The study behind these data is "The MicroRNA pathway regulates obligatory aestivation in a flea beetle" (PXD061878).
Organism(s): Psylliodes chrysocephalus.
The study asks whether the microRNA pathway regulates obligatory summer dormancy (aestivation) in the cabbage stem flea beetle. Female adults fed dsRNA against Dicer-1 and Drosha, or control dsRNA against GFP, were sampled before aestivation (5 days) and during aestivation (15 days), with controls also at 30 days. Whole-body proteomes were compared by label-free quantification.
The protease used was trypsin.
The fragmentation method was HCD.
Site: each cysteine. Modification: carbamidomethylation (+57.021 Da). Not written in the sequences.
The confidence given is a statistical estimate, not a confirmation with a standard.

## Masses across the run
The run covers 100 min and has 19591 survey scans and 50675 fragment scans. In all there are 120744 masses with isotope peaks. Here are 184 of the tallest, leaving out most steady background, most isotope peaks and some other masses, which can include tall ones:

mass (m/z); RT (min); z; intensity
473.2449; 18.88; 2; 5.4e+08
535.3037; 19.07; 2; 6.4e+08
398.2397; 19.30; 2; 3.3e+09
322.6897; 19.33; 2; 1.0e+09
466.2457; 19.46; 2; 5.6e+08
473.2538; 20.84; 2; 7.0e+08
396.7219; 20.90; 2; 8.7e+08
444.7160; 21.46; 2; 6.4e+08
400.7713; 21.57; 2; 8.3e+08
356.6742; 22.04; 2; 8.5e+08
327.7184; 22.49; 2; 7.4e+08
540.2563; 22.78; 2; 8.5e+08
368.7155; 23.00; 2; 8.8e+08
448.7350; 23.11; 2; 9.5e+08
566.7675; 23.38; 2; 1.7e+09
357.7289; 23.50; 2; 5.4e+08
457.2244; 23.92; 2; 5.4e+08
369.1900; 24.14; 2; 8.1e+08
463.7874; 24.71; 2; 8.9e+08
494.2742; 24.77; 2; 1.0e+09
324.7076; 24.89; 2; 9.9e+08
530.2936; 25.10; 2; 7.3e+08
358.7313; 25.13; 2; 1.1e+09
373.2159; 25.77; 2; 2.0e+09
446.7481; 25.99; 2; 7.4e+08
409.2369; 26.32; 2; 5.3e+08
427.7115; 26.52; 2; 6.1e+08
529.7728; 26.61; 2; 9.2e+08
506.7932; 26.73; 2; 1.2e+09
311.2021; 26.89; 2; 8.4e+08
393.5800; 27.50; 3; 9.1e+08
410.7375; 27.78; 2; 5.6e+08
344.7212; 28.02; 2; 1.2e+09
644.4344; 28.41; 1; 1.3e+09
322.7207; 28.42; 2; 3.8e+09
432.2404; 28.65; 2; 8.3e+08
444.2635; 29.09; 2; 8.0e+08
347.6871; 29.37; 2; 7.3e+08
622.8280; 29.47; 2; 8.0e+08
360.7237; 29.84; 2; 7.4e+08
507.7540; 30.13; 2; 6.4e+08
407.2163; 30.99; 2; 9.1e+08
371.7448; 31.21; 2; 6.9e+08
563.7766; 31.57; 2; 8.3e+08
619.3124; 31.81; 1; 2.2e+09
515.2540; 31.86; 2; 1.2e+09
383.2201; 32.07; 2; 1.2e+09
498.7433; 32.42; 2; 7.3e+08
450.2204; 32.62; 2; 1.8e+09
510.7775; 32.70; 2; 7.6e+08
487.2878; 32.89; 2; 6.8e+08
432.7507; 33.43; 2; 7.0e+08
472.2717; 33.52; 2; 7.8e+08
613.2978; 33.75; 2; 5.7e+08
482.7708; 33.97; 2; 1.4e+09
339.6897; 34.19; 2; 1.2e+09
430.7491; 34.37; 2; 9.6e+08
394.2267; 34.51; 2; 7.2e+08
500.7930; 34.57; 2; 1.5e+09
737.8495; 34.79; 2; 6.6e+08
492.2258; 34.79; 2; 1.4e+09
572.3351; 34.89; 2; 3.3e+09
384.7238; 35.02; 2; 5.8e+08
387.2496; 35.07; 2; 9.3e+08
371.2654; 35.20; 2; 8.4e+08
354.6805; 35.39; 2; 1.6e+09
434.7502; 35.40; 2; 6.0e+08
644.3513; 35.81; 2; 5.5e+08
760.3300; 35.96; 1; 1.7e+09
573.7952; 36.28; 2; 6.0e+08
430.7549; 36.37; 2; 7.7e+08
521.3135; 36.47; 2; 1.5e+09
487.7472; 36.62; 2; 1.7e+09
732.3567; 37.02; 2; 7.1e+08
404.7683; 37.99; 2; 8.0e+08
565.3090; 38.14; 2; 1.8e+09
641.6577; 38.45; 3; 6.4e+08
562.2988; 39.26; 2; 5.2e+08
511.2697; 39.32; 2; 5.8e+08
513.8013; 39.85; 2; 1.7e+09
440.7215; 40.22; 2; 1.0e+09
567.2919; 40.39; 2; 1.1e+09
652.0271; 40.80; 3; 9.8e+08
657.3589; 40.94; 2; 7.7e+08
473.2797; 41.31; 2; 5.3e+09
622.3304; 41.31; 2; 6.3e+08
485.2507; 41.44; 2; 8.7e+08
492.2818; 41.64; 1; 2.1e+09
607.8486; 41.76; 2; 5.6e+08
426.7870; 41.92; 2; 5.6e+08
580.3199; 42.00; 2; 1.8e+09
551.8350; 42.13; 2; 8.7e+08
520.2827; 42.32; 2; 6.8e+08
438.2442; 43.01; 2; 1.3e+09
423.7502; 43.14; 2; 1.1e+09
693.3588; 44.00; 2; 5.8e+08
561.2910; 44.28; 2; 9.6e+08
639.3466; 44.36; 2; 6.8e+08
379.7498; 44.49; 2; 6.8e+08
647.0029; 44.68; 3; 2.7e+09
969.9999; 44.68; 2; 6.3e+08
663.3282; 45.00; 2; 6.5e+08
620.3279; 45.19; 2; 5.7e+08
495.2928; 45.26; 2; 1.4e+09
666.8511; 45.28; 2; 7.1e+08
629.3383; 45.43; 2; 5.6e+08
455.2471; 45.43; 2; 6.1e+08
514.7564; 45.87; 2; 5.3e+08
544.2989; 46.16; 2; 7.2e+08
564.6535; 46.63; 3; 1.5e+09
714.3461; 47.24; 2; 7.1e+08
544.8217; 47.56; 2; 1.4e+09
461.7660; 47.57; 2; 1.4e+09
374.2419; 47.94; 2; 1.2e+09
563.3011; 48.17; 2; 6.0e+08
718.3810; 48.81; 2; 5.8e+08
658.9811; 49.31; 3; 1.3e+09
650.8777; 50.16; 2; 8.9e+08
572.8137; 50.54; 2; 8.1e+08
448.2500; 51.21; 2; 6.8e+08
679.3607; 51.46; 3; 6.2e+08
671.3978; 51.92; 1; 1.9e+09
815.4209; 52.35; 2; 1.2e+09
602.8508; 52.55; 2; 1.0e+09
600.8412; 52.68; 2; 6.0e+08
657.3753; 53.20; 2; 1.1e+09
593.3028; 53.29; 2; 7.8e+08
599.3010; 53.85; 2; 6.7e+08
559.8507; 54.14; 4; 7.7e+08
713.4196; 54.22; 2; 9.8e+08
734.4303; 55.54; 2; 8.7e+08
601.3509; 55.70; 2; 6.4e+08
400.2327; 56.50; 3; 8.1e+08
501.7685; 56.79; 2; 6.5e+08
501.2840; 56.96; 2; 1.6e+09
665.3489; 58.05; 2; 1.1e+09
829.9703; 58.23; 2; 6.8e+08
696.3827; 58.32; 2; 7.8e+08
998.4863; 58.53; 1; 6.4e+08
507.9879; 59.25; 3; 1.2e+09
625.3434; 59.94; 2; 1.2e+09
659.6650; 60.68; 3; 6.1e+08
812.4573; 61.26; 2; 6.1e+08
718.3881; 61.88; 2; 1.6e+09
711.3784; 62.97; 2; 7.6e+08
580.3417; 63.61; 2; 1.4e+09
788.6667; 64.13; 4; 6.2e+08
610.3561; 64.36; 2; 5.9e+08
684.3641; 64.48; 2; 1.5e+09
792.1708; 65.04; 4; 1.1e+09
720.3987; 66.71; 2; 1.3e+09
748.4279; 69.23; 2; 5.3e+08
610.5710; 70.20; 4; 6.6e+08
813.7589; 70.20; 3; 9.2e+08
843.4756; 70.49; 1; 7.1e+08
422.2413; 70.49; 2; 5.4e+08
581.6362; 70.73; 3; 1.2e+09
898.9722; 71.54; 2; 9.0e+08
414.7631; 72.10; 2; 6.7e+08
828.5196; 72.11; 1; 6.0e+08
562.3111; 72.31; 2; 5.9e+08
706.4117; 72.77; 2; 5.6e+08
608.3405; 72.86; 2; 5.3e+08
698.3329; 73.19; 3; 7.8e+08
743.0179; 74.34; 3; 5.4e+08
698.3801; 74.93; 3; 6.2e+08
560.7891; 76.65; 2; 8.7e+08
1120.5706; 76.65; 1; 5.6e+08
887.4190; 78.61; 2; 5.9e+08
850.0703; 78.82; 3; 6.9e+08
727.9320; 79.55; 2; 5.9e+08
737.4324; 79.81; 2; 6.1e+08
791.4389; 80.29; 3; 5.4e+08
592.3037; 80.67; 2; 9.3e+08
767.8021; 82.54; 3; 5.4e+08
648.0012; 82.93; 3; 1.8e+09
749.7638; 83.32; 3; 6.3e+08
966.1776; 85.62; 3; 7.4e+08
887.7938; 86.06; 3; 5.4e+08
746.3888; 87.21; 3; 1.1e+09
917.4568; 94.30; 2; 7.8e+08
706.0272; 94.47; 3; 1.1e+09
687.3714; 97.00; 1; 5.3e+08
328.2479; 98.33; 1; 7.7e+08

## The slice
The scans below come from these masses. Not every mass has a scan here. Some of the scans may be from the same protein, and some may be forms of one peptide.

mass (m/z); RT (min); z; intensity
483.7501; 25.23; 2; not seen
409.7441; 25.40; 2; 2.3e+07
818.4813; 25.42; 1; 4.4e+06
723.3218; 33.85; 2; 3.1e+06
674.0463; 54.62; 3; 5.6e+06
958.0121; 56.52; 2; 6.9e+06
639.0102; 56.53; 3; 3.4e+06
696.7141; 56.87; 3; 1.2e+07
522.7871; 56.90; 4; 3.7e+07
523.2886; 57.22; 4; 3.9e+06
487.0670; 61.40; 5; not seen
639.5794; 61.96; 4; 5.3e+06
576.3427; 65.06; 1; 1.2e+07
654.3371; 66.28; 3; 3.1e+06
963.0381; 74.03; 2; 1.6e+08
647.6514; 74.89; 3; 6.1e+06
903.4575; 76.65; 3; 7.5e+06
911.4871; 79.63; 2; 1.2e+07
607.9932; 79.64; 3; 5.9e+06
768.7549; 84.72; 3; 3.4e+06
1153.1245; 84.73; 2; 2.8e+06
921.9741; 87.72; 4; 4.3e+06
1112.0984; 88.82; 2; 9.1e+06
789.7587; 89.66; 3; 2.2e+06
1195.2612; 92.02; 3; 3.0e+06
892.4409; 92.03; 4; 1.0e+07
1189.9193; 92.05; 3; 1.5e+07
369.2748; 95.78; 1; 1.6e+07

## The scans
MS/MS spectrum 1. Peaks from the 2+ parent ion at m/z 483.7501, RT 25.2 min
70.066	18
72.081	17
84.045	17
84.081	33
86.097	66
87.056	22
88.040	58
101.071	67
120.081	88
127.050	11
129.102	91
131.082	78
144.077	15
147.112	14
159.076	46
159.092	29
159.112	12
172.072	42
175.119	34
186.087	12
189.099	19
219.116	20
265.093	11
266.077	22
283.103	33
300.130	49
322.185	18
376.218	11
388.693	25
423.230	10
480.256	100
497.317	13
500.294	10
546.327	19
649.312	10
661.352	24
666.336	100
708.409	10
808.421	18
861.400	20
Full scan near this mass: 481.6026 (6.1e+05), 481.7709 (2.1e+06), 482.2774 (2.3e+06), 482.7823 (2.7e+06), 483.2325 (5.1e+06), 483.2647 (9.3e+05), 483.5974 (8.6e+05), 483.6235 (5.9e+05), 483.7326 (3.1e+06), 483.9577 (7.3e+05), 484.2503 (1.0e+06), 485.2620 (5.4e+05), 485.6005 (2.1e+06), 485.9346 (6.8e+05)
Fragment annotation: 84.045 imm(Q-NH3) | 84.081 imm(K-NH3) | 86.097 imm(L/I) | 88.040 imm(D) | 101.071 imm(Q) | 120.081 imm(F) | 129.102 y1-H2O | 131.082 a2 | 147.112 y1 | 159.076 b2 | 376.218 y3 | 546.327 y5 | 661.352 y6 | 808.421 y7
Plausible peptides: {"SAFDGLTQK": 0.99}

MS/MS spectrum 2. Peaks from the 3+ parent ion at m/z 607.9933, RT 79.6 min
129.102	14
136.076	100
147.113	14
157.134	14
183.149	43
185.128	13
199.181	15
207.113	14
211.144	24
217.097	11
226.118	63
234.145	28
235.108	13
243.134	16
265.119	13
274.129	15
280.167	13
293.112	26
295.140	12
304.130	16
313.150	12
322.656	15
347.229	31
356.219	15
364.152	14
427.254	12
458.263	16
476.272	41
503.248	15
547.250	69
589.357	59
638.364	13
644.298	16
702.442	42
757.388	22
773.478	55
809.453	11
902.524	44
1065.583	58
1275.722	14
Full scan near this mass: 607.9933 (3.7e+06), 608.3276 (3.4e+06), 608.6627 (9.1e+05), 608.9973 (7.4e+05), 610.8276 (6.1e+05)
Fragment annotation: 129.102 y1-H2O | 136.076 imm(Y) | 147.113 y1 | 157.134 int. AL-CO | 183.149 int. PL-CO | 185.128 int. AL | 207.113 a2 | 211.144 int. PL | 217.097 b2-H2O | 226.118 int. PQ | 234.145 y2 | 235.108 b2 | 243.134 int. IE | 265.119 int. YE-CO | 293.112 int. YE | 295.140 int. SPQ-H2O | 304.130 b3-H2O | 313.150 int. SPQ | 347.229 y3 | 356.219 int. LIE | 364.152 int. YEA | 427.254 int. EALI | 458.263 y4-H2O | 476.272 y4 | 503.248 int. PLYE | 547.250 b5 | 589.357 y5 | 638.364 y11²⁺ | 644.298 b6 | 702.442 y6 | 757.388 b7 | 773.478 y7 | 902.524 y8 | 1065.583 y9 | 1275.722 y11
Plausible peptides: {"FSSPQPLYEALIELSK": 0.99}

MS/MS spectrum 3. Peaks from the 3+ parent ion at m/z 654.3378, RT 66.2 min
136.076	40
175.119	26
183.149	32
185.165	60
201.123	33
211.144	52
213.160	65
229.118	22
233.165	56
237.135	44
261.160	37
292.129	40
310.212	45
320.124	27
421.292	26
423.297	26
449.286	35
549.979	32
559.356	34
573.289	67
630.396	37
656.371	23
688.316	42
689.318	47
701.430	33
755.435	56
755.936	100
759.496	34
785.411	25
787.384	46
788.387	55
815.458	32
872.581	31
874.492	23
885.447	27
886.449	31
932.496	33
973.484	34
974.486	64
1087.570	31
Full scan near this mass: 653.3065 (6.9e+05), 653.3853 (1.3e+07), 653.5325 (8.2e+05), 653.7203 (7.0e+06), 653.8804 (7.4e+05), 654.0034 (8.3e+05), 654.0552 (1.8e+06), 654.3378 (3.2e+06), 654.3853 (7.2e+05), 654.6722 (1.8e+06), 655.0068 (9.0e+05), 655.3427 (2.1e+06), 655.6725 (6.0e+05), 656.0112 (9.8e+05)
Fragment annotation: 136.076 imm(Y) | 175.119 y1 | 885.447 y7 | 886.449 y7 isotope
Plausible peptides: {"DKGPAVETYIGFIETYR as its M+2 isotope": 0.55, "other": 0.45}

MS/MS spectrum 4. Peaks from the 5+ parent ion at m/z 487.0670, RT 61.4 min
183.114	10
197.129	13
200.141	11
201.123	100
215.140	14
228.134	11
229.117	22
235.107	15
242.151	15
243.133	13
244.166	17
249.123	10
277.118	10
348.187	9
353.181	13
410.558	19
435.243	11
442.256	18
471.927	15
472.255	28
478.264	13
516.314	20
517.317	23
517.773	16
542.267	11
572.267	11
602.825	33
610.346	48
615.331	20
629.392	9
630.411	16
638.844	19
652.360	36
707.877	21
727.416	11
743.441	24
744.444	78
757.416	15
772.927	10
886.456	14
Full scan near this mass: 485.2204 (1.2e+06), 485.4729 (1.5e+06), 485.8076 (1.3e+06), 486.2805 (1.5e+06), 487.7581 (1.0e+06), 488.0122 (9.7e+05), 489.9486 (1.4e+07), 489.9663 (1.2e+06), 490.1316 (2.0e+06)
Fragment annotation: 348.187 y4 | 435.243 y13³⁺ | 442.256 b3 | 517.773 y10²⁺ | 542.267 y6 | 602.825 y12²⁺ | 610.346 b5 | 652.360 y13²⁺ | 707.877 y14-NH3²⁺ | 757.416 b6 | 772.927 y15²⁺ | 886.456 b7
Plausible peptides: {"WRVPAFELQVGLHELLGHGSGK as its M+1 isotope": 0.90}

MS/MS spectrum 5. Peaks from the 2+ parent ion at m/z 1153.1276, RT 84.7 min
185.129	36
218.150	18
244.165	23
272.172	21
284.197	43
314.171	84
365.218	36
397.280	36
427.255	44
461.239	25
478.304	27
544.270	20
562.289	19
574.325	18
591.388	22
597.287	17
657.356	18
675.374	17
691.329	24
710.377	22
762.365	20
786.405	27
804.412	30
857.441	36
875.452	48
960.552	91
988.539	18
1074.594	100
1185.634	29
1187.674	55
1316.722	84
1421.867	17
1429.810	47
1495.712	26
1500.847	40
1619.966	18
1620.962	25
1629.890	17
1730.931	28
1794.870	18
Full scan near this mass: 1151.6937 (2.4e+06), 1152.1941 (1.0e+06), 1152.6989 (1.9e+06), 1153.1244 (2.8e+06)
Fragment annotation: 185.129 b2 | 218.150 y2 | 314.171 b3 | 365.218 y3 | 427.255 b4 | 478.304 y4 | 574.325 b5 | 591.388 y5 | 657.356 b6-H2O | 675.374 b6 | 786.405 b7-H2O | 804.412 b7 | 857.441 b8-H2O | 875.452 b8 | 960.552 y9 | 988.539 b9 | 1074.594 y10 | 1187.674 y11 | 1316.722 y12 | 1429.810 y13 | 1500.847 y14 | 1629.890 y15 | 1730.931 y16
Plausible peptides: {"AIELFTEAIEINPNSALLFAK as its M+1 isotope": 0.99}

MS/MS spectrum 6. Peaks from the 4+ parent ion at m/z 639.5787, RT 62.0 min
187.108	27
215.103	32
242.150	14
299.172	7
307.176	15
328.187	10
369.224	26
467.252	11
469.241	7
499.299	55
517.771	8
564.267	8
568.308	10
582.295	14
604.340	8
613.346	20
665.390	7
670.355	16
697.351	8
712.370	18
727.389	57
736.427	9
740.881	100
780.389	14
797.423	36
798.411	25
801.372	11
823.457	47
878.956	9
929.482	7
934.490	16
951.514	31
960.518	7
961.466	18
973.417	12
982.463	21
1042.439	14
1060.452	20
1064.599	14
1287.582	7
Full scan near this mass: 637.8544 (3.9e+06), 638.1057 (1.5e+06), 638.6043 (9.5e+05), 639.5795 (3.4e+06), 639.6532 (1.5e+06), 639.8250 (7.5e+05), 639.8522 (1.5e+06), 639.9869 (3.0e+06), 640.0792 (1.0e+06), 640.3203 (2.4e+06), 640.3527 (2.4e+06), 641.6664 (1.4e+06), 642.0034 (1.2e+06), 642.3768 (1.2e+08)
Fragment annotation: 467.252 y8²⁺ | 469.241 b5 | 499.299 y5 | 517.771 y9²⁺ | 568.308 b6 | 582.295 y10²⁺ | 697.351 b7 | 712.370 y12²⁺ | 740.881 y13²⁺ | 780.389 b8-H2O | 797.423 y14²⁺ | 878.956 y15²⁺ | 929.482 y16²⁺ | 961.466 b9
Plausible peptides: {"DKGPAVETYIGFIETYRDPAGVR as its M+1 isotope": 0.99}

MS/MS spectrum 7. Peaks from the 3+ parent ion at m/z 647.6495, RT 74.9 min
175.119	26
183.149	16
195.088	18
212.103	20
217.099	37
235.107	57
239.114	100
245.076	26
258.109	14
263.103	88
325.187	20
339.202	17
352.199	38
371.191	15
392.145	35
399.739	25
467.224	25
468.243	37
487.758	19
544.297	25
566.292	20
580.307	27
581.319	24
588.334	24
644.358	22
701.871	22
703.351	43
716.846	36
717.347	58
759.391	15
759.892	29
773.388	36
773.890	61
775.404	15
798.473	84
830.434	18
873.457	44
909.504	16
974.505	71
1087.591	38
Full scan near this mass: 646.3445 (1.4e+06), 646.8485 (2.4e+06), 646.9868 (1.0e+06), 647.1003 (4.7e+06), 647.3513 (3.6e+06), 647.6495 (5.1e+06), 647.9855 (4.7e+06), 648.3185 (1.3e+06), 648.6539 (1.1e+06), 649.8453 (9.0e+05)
Fragment annotation: 175.119 y1 | 235.107 a2 | 263.103 b2 | 392.145 b3 | 487.758 y8²⁺ | 544.297 y9²⁺ | 566.292 y4 | 644.358 y11²⁺ | 701.871 y12²⁺ | 703.351 y5 | 775.404 y13²⁺ | 873.457 y7 | 974.505 y8 | 1087.591 y9
Plausible peptides: {"FDEFDSLLTGIHYIDR": 0.99}

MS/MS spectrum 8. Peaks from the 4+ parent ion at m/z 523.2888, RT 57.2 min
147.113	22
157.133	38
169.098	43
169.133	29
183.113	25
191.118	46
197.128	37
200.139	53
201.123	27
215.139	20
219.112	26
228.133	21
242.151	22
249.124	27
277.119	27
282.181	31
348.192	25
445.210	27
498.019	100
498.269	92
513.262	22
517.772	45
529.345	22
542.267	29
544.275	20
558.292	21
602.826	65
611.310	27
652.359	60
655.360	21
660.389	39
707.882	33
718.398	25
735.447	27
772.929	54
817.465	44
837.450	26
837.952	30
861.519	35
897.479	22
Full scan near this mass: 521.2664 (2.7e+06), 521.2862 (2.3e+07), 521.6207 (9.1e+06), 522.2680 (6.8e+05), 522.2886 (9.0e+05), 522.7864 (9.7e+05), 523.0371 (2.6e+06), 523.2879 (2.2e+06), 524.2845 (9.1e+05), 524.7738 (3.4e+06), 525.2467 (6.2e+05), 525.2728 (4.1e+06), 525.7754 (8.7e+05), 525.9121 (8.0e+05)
Fragment annotation: 147.113 y1 | 169.133 a2 | 197.128 b2 | 348.192 y4 | 445.210 int. PAFE | 498.019 y19⁴⁺ | 498.269 y19⁴⁺ isotope | 517.772 y10²⁺ | 542.267 y6 | 544.275 b5 | 558.292 int. PAFEL | 602.826 y12²⁺ | 652.359 y13²⁺ | 772.929 y15²⁺ | 837.450 y16²⁺ | 837.952 y16²⁺ isotope | 897.479 y9
Plausible peptides: {"VPAFELQVGLHELLGHGSGK as its M+2 isotope": 0.99}

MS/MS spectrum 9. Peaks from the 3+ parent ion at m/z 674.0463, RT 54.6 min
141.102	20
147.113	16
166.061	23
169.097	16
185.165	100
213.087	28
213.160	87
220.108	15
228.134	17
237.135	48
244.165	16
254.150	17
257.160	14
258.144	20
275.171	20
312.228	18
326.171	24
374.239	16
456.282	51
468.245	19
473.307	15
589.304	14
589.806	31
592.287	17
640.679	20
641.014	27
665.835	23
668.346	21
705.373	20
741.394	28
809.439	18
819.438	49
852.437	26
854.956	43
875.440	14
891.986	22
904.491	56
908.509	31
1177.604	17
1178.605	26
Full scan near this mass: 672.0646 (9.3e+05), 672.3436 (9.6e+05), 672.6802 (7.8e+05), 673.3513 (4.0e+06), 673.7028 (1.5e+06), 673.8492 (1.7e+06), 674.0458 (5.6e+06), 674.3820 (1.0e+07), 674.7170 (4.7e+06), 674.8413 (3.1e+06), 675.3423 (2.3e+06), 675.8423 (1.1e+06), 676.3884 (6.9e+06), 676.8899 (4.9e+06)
Fragment annotation: 147.113 y1 | 185.165 a2 | 213.160 b2 | 228.134 int. VQ | 257.160 y2-H2O | 258.144 y2-NH3 | 275.171 y2 | 312.228 b3 | 374.239 y3 | 456.282 y4-NH3 | 473.307 y4 | 741.394 y13²⁺ | 819.438 y15²⁺ | 854.956 y16²⁺ | 904.491 y17²⁺
Plausible peptides: {"IVVAGVGVEHMQLVDVVQK": 0.90}

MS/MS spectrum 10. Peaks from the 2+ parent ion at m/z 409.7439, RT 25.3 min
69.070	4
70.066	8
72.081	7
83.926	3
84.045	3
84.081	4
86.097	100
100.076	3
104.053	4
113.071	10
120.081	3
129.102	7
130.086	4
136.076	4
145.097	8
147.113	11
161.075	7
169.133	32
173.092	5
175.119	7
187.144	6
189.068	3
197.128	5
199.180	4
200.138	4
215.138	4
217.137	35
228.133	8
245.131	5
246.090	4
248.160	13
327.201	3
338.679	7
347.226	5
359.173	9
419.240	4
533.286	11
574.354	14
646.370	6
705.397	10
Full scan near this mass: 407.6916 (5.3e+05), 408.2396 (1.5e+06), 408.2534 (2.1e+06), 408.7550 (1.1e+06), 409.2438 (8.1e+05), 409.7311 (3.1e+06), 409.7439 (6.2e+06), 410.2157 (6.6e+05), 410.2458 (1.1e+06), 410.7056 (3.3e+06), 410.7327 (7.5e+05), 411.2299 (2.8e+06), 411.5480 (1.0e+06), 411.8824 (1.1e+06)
Fragment annotation: 72.081 imm(V) | 84.081 imm(K-NH3) | 86.097 imm(L/I) | 104.053 imm(M) | 129.102 y1-H2O | 130.086 y1-NH3 | 147.113 y1 | 200.138 int. NL-CO | 217.137 a2 | 228.133 int. NL | 245.131 b2 | 246.090 int. MN | 248.160 y2 | 327.201 int. NLV | 347.226 y3 | 359.173 b3 | 574.354 y5 | 705.397 y6
Plausible peptides: {"IMNLVTK": 0.95}

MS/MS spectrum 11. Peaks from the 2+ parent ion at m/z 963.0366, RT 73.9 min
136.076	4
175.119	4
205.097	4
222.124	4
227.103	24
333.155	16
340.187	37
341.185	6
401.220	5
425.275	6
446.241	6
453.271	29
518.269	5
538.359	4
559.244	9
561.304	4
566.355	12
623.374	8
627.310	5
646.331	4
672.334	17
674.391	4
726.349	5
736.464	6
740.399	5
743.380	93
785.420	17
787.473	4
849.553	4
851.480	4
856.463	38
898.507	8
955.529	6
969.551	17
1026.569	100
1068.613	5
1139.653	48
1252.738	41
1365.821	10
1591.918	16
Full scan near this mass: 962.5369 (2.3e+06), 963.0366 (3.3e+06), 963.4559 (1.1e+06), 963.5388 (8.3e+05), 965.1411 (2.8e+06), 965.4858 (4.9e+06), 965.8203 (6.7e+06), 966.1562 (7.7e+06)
Fragment annotation: nothing assigned
Plausible peptides: not identified

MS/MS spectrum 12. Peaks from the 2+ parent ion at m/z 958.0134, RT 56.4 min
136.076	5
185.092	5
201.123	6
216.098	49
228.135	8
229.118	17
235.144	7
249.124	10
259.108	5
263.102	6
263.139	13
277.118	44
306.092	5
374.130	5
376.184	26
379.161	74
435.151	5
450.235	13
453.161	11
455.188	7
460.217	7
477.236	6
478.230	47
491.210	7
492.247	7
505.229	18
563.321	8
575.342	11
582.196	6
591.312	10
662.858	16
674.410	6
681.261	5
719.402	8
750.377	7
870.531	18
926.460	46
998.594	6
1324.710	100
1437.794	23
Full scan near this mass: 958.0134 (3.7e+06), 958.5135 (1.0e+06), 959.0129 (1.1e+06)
Fragment annotation: 136.076 imm(Y) | 201.123 int. SL | 216.098 b2 | 229.118 int. EV | 235.144 int. YV-CO | 263.139 int. YV | 379.161 b3 | 450.235 a4 | 455.188 int. PNDQ | 460.217 b4-H2O | 478.230 b4 | 563.321 a5 | 575.342 y5 | 591.312 b5 | 662.858 y12²⁺ | 674.410 y6 | 719.402 y13²⁺ | 870.531 y8 | 998.594 y9 | 1324.710 y12 | 1437.794 y13
Plausible peptides: {"SQYVLPNDQPVVSLEVK": 0.99}

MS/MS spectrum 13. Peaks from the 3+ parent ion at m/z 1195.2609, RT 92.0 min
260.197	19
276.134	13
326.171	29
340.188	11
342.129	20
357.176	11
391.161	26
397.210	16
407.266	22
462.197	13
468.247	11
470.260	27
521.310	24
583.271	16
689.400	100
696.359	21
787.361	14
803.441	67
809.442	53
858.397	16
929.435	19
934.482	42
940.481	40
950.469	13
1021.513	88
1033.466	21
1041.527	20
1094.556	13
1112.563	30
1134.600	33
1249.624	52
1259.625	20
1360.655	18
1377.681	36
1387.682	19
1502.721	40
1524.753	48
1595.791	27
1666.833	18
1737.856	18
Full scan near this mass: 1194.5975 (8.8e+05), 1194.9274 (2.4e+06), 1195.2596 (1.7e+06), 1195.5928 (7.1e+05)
Fragment annotation: 260.197 y2 | 276.134 int. FQ | 340.188 int. PEI | 342.129 int. DPE | 357.176 int. LQD | 391.161 int. FQD | 407.266 y3 | 462.197 int. AFQD | 470.260 b4 | 521.310 y4 | 689.400 y6 | 696.359 b6 | 803.441 y7 | 809.442 b7 | 934.482 y8 | 940.481 b8 | 1021.513 y9 | 1041.527 b9 | 1094.556 b10-H2O | 1112.563 b10 | 1134.600 y10 | 1249.624 y11 | 1259.625 b11 | 1360.655 y12-NH3 | 1377.681 y12 | 1387.682 b12 | 1502.721 b13 | 1524.753 y13 | 1595.791 y14 | 1666.833 y15 | 1737.856 y16
Plausible peptides: {"LLQDPEIMTAFQDP[+15.9949]EVAAAFQDISMNPANFIK as its M+3 isotope": 0.90}

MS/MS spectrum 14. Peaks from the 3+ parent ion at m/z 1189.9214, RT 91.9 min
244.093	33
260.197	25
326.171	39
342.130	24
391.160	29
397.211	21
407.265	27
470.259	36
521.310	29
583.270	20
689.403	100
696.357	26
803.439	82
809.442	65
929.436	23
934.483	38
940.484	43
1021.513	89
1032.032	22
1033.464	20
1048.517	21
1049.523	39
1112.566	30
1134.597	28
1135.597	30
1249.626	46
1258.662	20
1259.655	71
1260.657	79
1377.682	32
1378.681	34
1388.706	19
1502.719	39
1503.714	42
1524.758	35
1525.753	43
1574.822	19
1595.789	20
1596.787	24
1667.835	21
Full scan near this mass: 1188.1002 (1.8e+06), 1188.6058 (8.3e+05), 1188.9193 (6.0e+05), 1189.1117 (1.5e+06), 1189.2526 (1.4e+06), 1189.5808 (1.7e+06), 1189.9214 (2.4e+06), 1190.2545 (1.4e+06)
Fragment annotation: 244.093 int. QD | 260.197 y2 | 326.171 int. PEV | 342.130 int. DPE | 391.160 int. FQD | 397.211 int. PEVA | 407.265 y3 | 470.259 b4 | 521.310 y4 | 689.403 y6 | 696.357 b6 | 803.439 y7 | 809.442 b7 | 934.483 y8 | 940.484 b8 | 1021.513 y9 | 1032.032 y19²⁺ | 1112.566 b10 | 1134.597 y10 | 1135.597 y10 isotope | 1249.626 y11 | 1377.682 y12 | 1378.681 y12 isotope | 1502.719 b13 | 1503.714 b13 isotope | 1524.758 y13 | 1525.753 y13 isotope | 1595.789 y14 | 1596.787 y14 isotope
Plausible peptides: {"LLQDPEIMTAFQDPEVAAAFQDISMNPANFIK as its M+3 isotope": 0.99}

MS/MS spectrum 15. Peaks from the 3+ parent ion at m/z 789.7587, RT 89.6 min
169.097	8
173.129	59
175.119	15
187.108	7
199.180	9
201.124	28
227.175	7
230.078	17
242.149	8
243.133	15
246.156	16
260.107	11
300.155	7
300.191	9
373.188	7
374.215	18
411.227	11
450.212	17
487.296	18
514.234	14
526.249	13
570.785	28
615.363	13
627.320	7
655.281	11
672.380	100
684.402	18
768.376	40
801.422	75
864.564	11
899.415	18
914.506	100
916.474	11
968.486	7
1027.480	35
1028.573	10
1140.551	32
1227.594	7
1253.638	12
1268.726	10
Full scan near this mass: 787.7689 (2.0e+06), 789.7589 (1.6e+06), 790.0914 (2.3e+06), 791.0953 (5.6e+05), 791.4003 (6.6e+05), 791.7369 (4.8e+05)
Fragment annotation: 169.097 int. PA | 173.129 a2 | 175.119 y1 | 199.180 int. LI-CO | 201.124 b2 | 227.175 int. LI | 242.149 int. QL | 243.133 int. LE | 246.156 y2 | 260.107 int. MQ | 300.155 int. LEG | 373.188 int. LMQ | 374.215 y3 | 411.227 int. PALE | 487.296 y4 | 526.249 int. PALED | 615.363 y5 | 672.380 y6 | 801.422 y7 | 914.506 y8 | 968.486 b9 | 1227.594 b11 | 1268.726 y11
Plausible peptides: {"TVPALEDELMQLILEGQIQAR": 0.99}

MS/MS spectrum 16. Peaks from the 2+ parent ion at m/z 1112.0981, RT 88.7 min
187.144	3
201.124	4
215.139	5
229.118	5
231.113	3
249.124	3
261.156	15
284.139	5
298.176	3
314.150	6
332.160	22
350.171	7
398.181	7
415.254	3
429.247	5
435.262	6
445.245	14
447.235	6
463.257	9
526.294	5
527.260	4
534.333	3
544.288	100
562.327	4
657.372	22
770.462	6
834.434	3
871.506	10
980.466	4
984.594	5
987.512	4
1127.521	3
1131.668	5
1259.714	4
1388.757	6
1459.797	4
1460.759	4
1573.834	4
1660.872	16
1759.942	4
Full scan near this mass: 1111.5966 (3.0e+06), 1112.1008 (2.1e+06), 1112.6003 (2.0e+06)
Fragment annotation: 187.144 int. TL-CO | 215.139 int. TL | 231.113 b2-H2O | 249.124 b2 | 261.156 y2 | 284.139 int. PW | 332.160 b3-H2O | 350.171 b3 | 398.181 int. PWN | 415.254 int. TTLV | 435.262 a4 | 445.245 b4-H2O | 447.235 y3 | 463.257 b4 | 527.260 y4-NH3 | 534.333 a5 | 544.288 y4 | 562.327 b5 | 657.372 y5 | 770.462 y6 | 834.434 b8 | 871.506 y7 | 984.594 y8 | 1131.668 y9 | 1259.714 y10 | 1388.757 y11 | 1459.797 y12 | 1573.834 y13 | 1660.872 y14 | 1759.942 y15
Plausible peptides: {"FTTLVSNAEQFLTLLPWNK as its M+1 isotope": 0.99}

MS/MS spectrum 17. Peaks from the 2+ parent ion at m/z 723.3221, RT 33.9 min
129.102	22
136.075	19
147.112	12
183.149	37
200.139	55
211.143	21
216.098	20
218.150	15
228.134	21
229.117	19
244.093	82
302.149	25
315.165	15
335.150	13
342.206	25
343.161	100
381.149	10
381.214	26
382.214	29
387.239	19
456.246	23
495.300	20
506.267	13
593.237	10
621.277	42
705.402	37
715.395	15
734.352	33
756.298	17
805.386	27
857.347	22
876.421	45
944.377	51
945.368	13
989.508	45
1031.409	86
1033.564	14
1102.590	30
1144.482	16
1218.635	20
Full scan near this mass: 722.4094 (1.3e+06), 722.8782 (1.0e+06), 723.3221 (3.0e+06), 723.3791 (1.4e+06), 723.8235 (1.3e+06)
Fragment annotation: 136.075 imm(Y) | 302.149 b3 | 335.150 y2 | 593.237 y4 | 621.277 y10²⁺ | 756.298 y5 | 857.347 y6 | 944.377 y7 | 1031.409 y8
Plausible peptides: {"FGPLSSTYEECR": 0.99}

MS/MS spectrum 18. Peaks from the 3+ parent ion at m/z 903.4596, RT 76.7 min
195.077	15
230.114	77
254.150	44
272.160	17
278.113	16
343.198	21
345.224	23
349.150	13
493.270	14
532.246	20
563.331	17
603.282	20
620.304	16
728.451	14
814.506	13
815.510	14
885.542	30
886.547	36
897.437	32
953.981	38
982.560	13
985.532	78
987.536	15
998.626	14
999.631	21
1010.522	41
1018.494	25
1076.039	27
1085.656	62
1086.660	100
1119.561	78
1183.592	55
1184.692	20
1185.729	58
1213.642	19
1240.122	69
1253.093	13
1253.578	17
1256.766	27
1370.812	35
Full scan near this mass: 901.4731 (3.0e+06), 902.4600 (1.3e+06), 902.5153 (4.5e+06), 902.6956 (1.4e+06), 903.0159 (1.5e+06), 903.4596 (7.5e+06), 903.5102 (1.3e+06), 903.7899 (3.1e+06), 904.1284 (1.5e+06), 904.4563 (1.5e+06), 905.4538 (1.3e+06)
Fragment annotation: 230.114 b2 | 343.198 b3 | 345.224 y3 | 897.437 y15²⁺ | 953.981 y16²⁺ | 1010.522 y17²⁺ | 1076.039 y18²⁺ | 1119.561 y19²⁺ | 1183.592 y20²⁺ | 1240.122 y21²⁺
Plausible peptides: {"TQLQSMLLMNLESRPVMFEDIGR": 0.90}

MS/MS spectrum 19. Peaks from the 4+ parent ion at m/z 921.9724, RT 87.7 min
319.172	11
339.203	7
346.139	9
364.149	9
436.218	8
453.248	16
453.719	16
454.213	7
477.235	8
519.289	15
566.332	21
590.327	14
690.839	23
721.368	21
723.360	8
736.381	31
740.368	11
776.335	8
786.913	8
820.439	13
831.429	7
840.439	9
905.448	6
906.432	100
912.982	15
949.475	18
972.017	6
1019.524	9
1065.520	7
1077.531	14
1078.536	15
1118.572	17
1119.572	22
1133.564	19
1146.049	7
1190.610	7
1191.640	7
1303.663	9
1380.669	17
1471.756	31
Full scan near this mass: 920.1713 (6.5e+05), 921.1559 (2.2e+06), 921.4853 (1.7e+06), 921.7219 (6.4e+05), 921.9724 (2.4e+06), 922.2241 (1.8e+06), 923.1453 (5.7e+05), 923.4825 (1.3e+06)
Fragment annotation: 339.203 int. GIPA | 346.139 b3-H2O | 364.149 b3 | 453.248 int. PAGIN | 453.719 y7²⁺ | 477.235 b4 | 566.332 int. PAGINI | 690.839 b12²⁺ | 736.381 y13²⁺ | 740.368 b13²⁺ | 831.429 b15-H2O²⁺ | 840.439 b15²⁺ | 905.448 b16-NH3²⁺ | 906.432 y7 | 949.475 b17²⁺ | 1019.524 y8 | 1065.520 b9 | 1133.564 y9 | 1190.610 b23²⁺ | 1303.663 y11 | 1380.669 b12 | 1471.756 y13
Plausible peptides: {"DTFLKPDFTSLDVVTFAGSGIPAGINIPNYDEIR as its M+2 isotope": 0.90}

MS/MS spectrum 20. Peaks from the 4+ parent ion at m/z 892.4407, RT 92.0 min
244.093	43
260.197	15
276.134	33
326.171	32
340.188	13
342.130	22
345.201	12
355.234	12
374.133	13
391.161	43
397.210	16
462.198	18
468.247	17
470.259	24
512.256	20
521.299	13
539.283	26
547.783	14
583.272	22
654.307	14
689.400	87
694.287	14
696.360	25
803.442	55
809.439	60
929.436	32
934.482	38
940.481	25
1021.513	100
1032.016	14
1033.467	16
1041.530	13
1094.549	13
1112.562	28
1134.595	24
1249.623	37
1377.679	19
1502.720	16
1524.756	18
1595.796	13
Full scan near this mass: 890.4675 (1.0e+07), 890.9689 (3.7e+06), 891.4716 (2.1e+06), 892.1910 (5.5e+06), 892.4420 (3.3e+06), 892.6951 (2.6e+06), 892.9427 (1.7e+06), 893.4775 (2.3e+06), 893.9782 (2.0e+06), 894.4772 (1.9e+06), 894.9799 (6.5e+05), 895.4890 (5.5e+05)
Fragment annotation: 244.093 int. QD | 260.197 y2 | 276.134 int. FQ | 326.171 int. PEV | 340.188 int. PEI | 342.130 int. DPE | 345.201 y6²⁺ | 355.234 b3 | 391.161 int. FQD | 397.210 int. PEVA | 462.198 int. AFQD | 468.247 int. PEVAA | 470.259 b4 | 539.283 int. PEVAAA | 689.400 y6 | 696.360 b6 | 803.442 y7 | 809.439 b7 | 934.482 y8 | 940.481 b8 | 1021.513 y9 | 1032.016 y19²⁺ | 1041.530 b9 | 1094.549 b10-H2O | 1112.562 b10 | 1134.595 y10 | 1249.623 y11 | 1377.679 y12 | 1502.720 b13 | 1524.756 y13 | 1595.796 y14
Plausible peptides: {"LLQDPEIMTAFQDPEVAAAFQDISMNPANFIK as its M+2 isotope": 0.98}

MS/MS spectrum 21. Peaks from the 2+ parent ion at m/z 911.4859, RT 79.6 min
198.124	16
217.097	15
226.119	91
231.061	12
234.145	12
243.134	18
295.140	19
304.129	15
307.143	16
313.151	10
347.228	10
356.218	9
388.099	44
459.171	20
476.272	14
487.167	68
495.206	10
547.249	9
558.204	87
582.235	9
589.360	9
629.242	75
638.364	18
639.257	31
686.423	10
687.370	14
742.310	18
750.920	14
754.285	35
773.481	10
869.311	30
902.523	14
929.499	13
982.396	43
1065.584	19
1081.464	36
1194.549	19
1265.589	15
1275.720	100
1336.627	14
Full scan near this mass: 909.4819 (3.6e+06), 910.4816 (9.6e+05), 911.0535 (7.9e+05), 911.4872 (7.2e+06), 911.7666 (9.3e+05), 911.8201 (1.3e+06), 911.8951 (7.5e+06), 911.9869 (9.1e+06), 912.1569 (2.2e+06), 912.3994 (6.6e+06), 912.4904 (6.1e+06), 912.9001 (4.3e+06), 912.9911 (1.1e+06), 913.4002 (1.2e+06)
The same neutral mass as scan 2, at another charge and at about the same time. The peaks in common include that scan's y3, y4, y5, y7, y8, y9, y11 and y11²⁺.
Fragment annotation: 217.097 b2-H2O | 234.145 y2 | 295.140 int. SPQ-H2O | 304.129 b3-H2O | 313.151 int. SPQ | 347.228 y3 | 356.218 int. LIE | 476.272 y4 | 547.249 b5 | 589.360 y5 | 638.364 y11²⁺ | 687.370 int. PLYEAL | 750.920 y13²⁺ | 773.481 y7 | 902.523 y8 | 1065.584 y9 | 1275.720 y11
Plausible peptides: {"FSSPQPLYEALIELSK": 0.99}

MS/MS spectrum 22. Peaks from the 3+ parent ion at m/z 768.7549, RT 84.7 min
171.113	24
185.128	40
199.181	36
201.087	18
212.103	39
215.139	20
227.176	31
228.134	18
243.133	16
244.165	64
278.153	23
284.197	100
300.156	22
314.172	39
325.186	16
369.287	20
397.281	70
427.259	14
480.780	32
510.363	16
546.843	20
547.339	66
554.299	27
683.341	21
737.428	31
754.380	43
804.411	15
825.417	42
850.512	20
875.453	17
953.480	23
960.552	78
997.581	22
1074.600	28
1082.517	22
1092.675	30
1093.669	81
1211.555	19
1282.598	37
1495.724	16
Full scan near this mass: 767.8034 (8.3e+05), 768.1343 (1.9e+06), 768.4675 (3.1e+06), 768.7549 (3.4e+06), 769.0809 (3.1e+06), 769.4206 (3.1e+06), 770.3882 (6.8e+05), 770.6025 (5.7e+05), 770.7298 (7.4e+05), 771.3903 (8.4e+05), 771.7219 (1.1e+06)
Fragment annotation: 185.128 b2 | 314.172 b3 | 427.259 b4 | 480.780 y9²⁺ | 804.411 b7 | 875.453 b8 | 960.552 y9 | 1074.600 y10
Plausible peptides: {"AIELFTEAIEINPNSALLFAK": 0.90}
Further peaks fit a co-eluting peptide: GIILIGEIGGVAEEQAAEYLMK/3 at m/z 768.75, with 171.113 b2 | 278.153 y2 | 284.197 b3 | 397.281 b4 | 510.363 b5 | 554.299 y4 | 683.341 y5 | 754.380 y6 | 825.417 y7 | 953.480 y8 | 1082.517 y9 | 1093.669 b12 | 1211.555 y10 | 1282.598 y11

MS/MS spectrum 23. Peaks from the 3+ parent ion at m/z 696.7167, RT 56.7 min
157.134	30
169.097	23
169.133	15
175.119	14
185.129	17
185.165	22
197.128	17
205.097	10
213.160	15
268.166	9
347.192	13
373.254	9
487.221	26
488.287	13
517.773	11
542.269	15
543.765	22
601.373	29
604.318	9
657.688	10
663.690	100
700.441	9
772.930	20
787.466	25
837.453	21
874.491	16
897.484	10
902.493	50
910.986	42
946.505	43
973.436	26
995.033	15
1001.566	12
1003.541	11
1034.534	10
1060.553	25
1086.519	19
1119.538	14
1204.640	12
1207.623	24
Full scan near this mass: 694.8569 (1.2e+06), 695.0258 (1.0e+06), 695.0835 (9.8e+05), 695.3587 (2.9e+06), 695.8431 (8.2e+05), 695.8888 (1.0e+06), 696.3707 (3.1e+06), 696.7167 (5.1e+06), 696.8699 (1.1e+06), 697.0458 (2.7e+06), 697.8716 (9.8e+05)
Fragment annotation: 169.133 a2 | 197.128 b2 | 268.166 b3 | 517.773 y10²⁺ | 542.269 y6 | 663.690 y19³⁺ | 772.930 y15²⁺ | 837.453 y16²⁺ | 897.484 y9 | 910.986 y17²⁺ | 946.505 y18²⁺ | 995.033 y19²⁺ | 1034.534 y10 | 1204.640 y12
Plausible peptides: {"VPAFELQVGLHELLGHGSGK": 0.90}

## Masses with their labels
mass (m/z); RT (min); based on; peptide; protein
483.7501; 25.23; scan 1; SAFDGLTQK; Dipeptidyl peptidase 3 (A0A9P0CVY9)
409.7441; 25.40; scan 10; IMNLVTK; STI1 domain-containing protein (A0A9P0CQ41)
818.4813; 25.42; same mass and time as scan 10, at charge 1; IMNLVTK; STI1 domain-containing protein (A0A9P0CQ41)
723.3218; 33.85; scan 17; FGPLSSTYEECR; Dipeptidyl peptidase 3 (A0A9P0CVY9)
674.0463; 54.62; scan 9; IVVAGVGVEHMQLVDVVQK; Mitochondrial-processing peptidase subunit alpha (A0A9P0D623)
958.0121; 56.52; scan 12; SQYVLPNDQPVVSLEVK; Dipeptidyl peptidase 3 (A0A9P0CVY9)
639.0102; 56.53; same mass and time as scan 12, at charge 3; SQYVLPNDQPVVSLEVK; Dipeptidyl peptidase 3 (A0A9P0CVY9)
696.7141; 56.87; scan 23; VPAFELQVGLHELLGHGSGK; Dipeptidyl peptidase 3 (A0A9P0CVY9)
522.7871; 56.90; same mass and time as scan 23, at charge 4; VPAFELQVGLHELLGHGSGK; Dipeptidyl peptidase 3 (A0A9P0CVY9)
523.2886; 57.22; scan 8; VPAFELQVGLHELLGHGSGK as its M+2 isotope; Dipeptidyl peptidase 3 (A0A9P0CVY9)
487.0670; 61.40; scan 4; WRVPAFELQVGLHELLGHGSGK as its M+1 isotope; Dipeptidyl peptidase 3 (A0A9P0CVY9)
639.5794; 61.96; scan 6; DKGPAVETYIGFIETYRDPAGVR as its M+1 isotope; Dipeptidyl peptidase 3 (A0A9P0CVY9)
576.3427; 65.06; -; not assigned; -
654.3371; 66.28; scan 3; DKGPAVETYIGFIETYR as its M+2 isotope (uncertain); Dipeptidyl peptidase 3 (A0A9P0CVY9), if the peptide is right
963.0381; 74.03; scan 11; not assigned; -
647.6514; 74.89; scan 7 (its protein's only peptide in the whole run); FDEFDSLLTGIHYIDR; pantothenate kinase (A0A9P0CMW9) (rests on one peptide)
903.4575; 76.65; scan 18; TQLQSMLLMNLESRPVMFEDIGR; Mitochondrial-processing peptidase subunit alpha (A0A9P0D623)
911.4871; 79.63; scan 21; FSSPQPLYEALIELSK; Dipeptidyl peptidase 3 (A0A9P0CVY9)
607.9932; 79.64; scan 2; FSSPQPLYEALIELSK; Dipeptidyl peptidase 3 (A0A9P0CVY9)
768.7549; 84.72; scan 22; AIELFTEAIEINPNSALLFAK; STI1 domain-containing protein (A0A9P0CQ41)
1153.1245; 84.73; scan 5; AIELFTEAIEINPNSALLFAK as its M+1 isotope; STI1 domain-containing protein (A0A9P0CQ41)
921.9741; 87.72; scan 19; DTFLKPDFTSLDVVTFAGSGIPAGINIPNYDEIR as its M+2 isotope; Dipeptidyl peptidase 3 (A0A9P0CVY9)
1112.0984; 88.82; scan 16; FTTLVSNAEQFLTLLPWNK as its M+1 isotope; Dipeptidyl peptidase 3 (A0A9P0CVY9)
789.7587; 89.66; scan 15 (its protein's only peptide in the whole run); TVPALEDELMQLILEGQIQAR; PCI domain-containing protein (A0A9P0CFV2) (rests on one peptide)
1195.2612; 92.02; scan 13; LLQDPEIMTAFQDP[+15.9949]EVAAAFQDISMNPANFIK as its M+3 isotope; STI1 domain-containing protein (A0A9P0CQ41)
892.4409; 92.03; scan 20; LLQDPEIMTAFQDPEVAAAFQDISMNPANFIK as its M+2 isotope; STI1 domain-containing protein (A0A9P0CQ41)
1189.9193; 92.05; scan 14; LLQDPEIMTAFQDPEVAAAFQDISMNPANFIK as its M+3 isotope; STI1 domain-containing protein (A0A9P0CQ41)
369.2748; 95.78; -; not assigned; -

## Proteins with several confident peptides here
- Scans 1, 2, 4, 6, 8, 12, 16, 17, 19, 21 and 23: 9 peptides of Dipeptidyl peptidase 3 (PSYICH_LOCUS7963, A0A9P0CVY9). These scans cover residues 8-33, 292-314, 332-350, 355-388, 425-446, 485-496 and 680-695 of its 701 residues. Scan 3 may belong here too.
- Scans 5, 10, 13, 14, 20 and 22: 3 peptides of STI1 domain-containing protein (PSYICH_LOCUS5181, A0A9P0CQ41). These scans cover residues 425-445, 578-609 and 616-622 of its 675 residues.
- Scans 9 and 18: 2 peptides of Mitochondrial-processing peptidase subunit alpha (PSYICH_LOCUS11968, A0A9P0D623). These scans cover residues 260-278 and 436-458 of its 534 residues.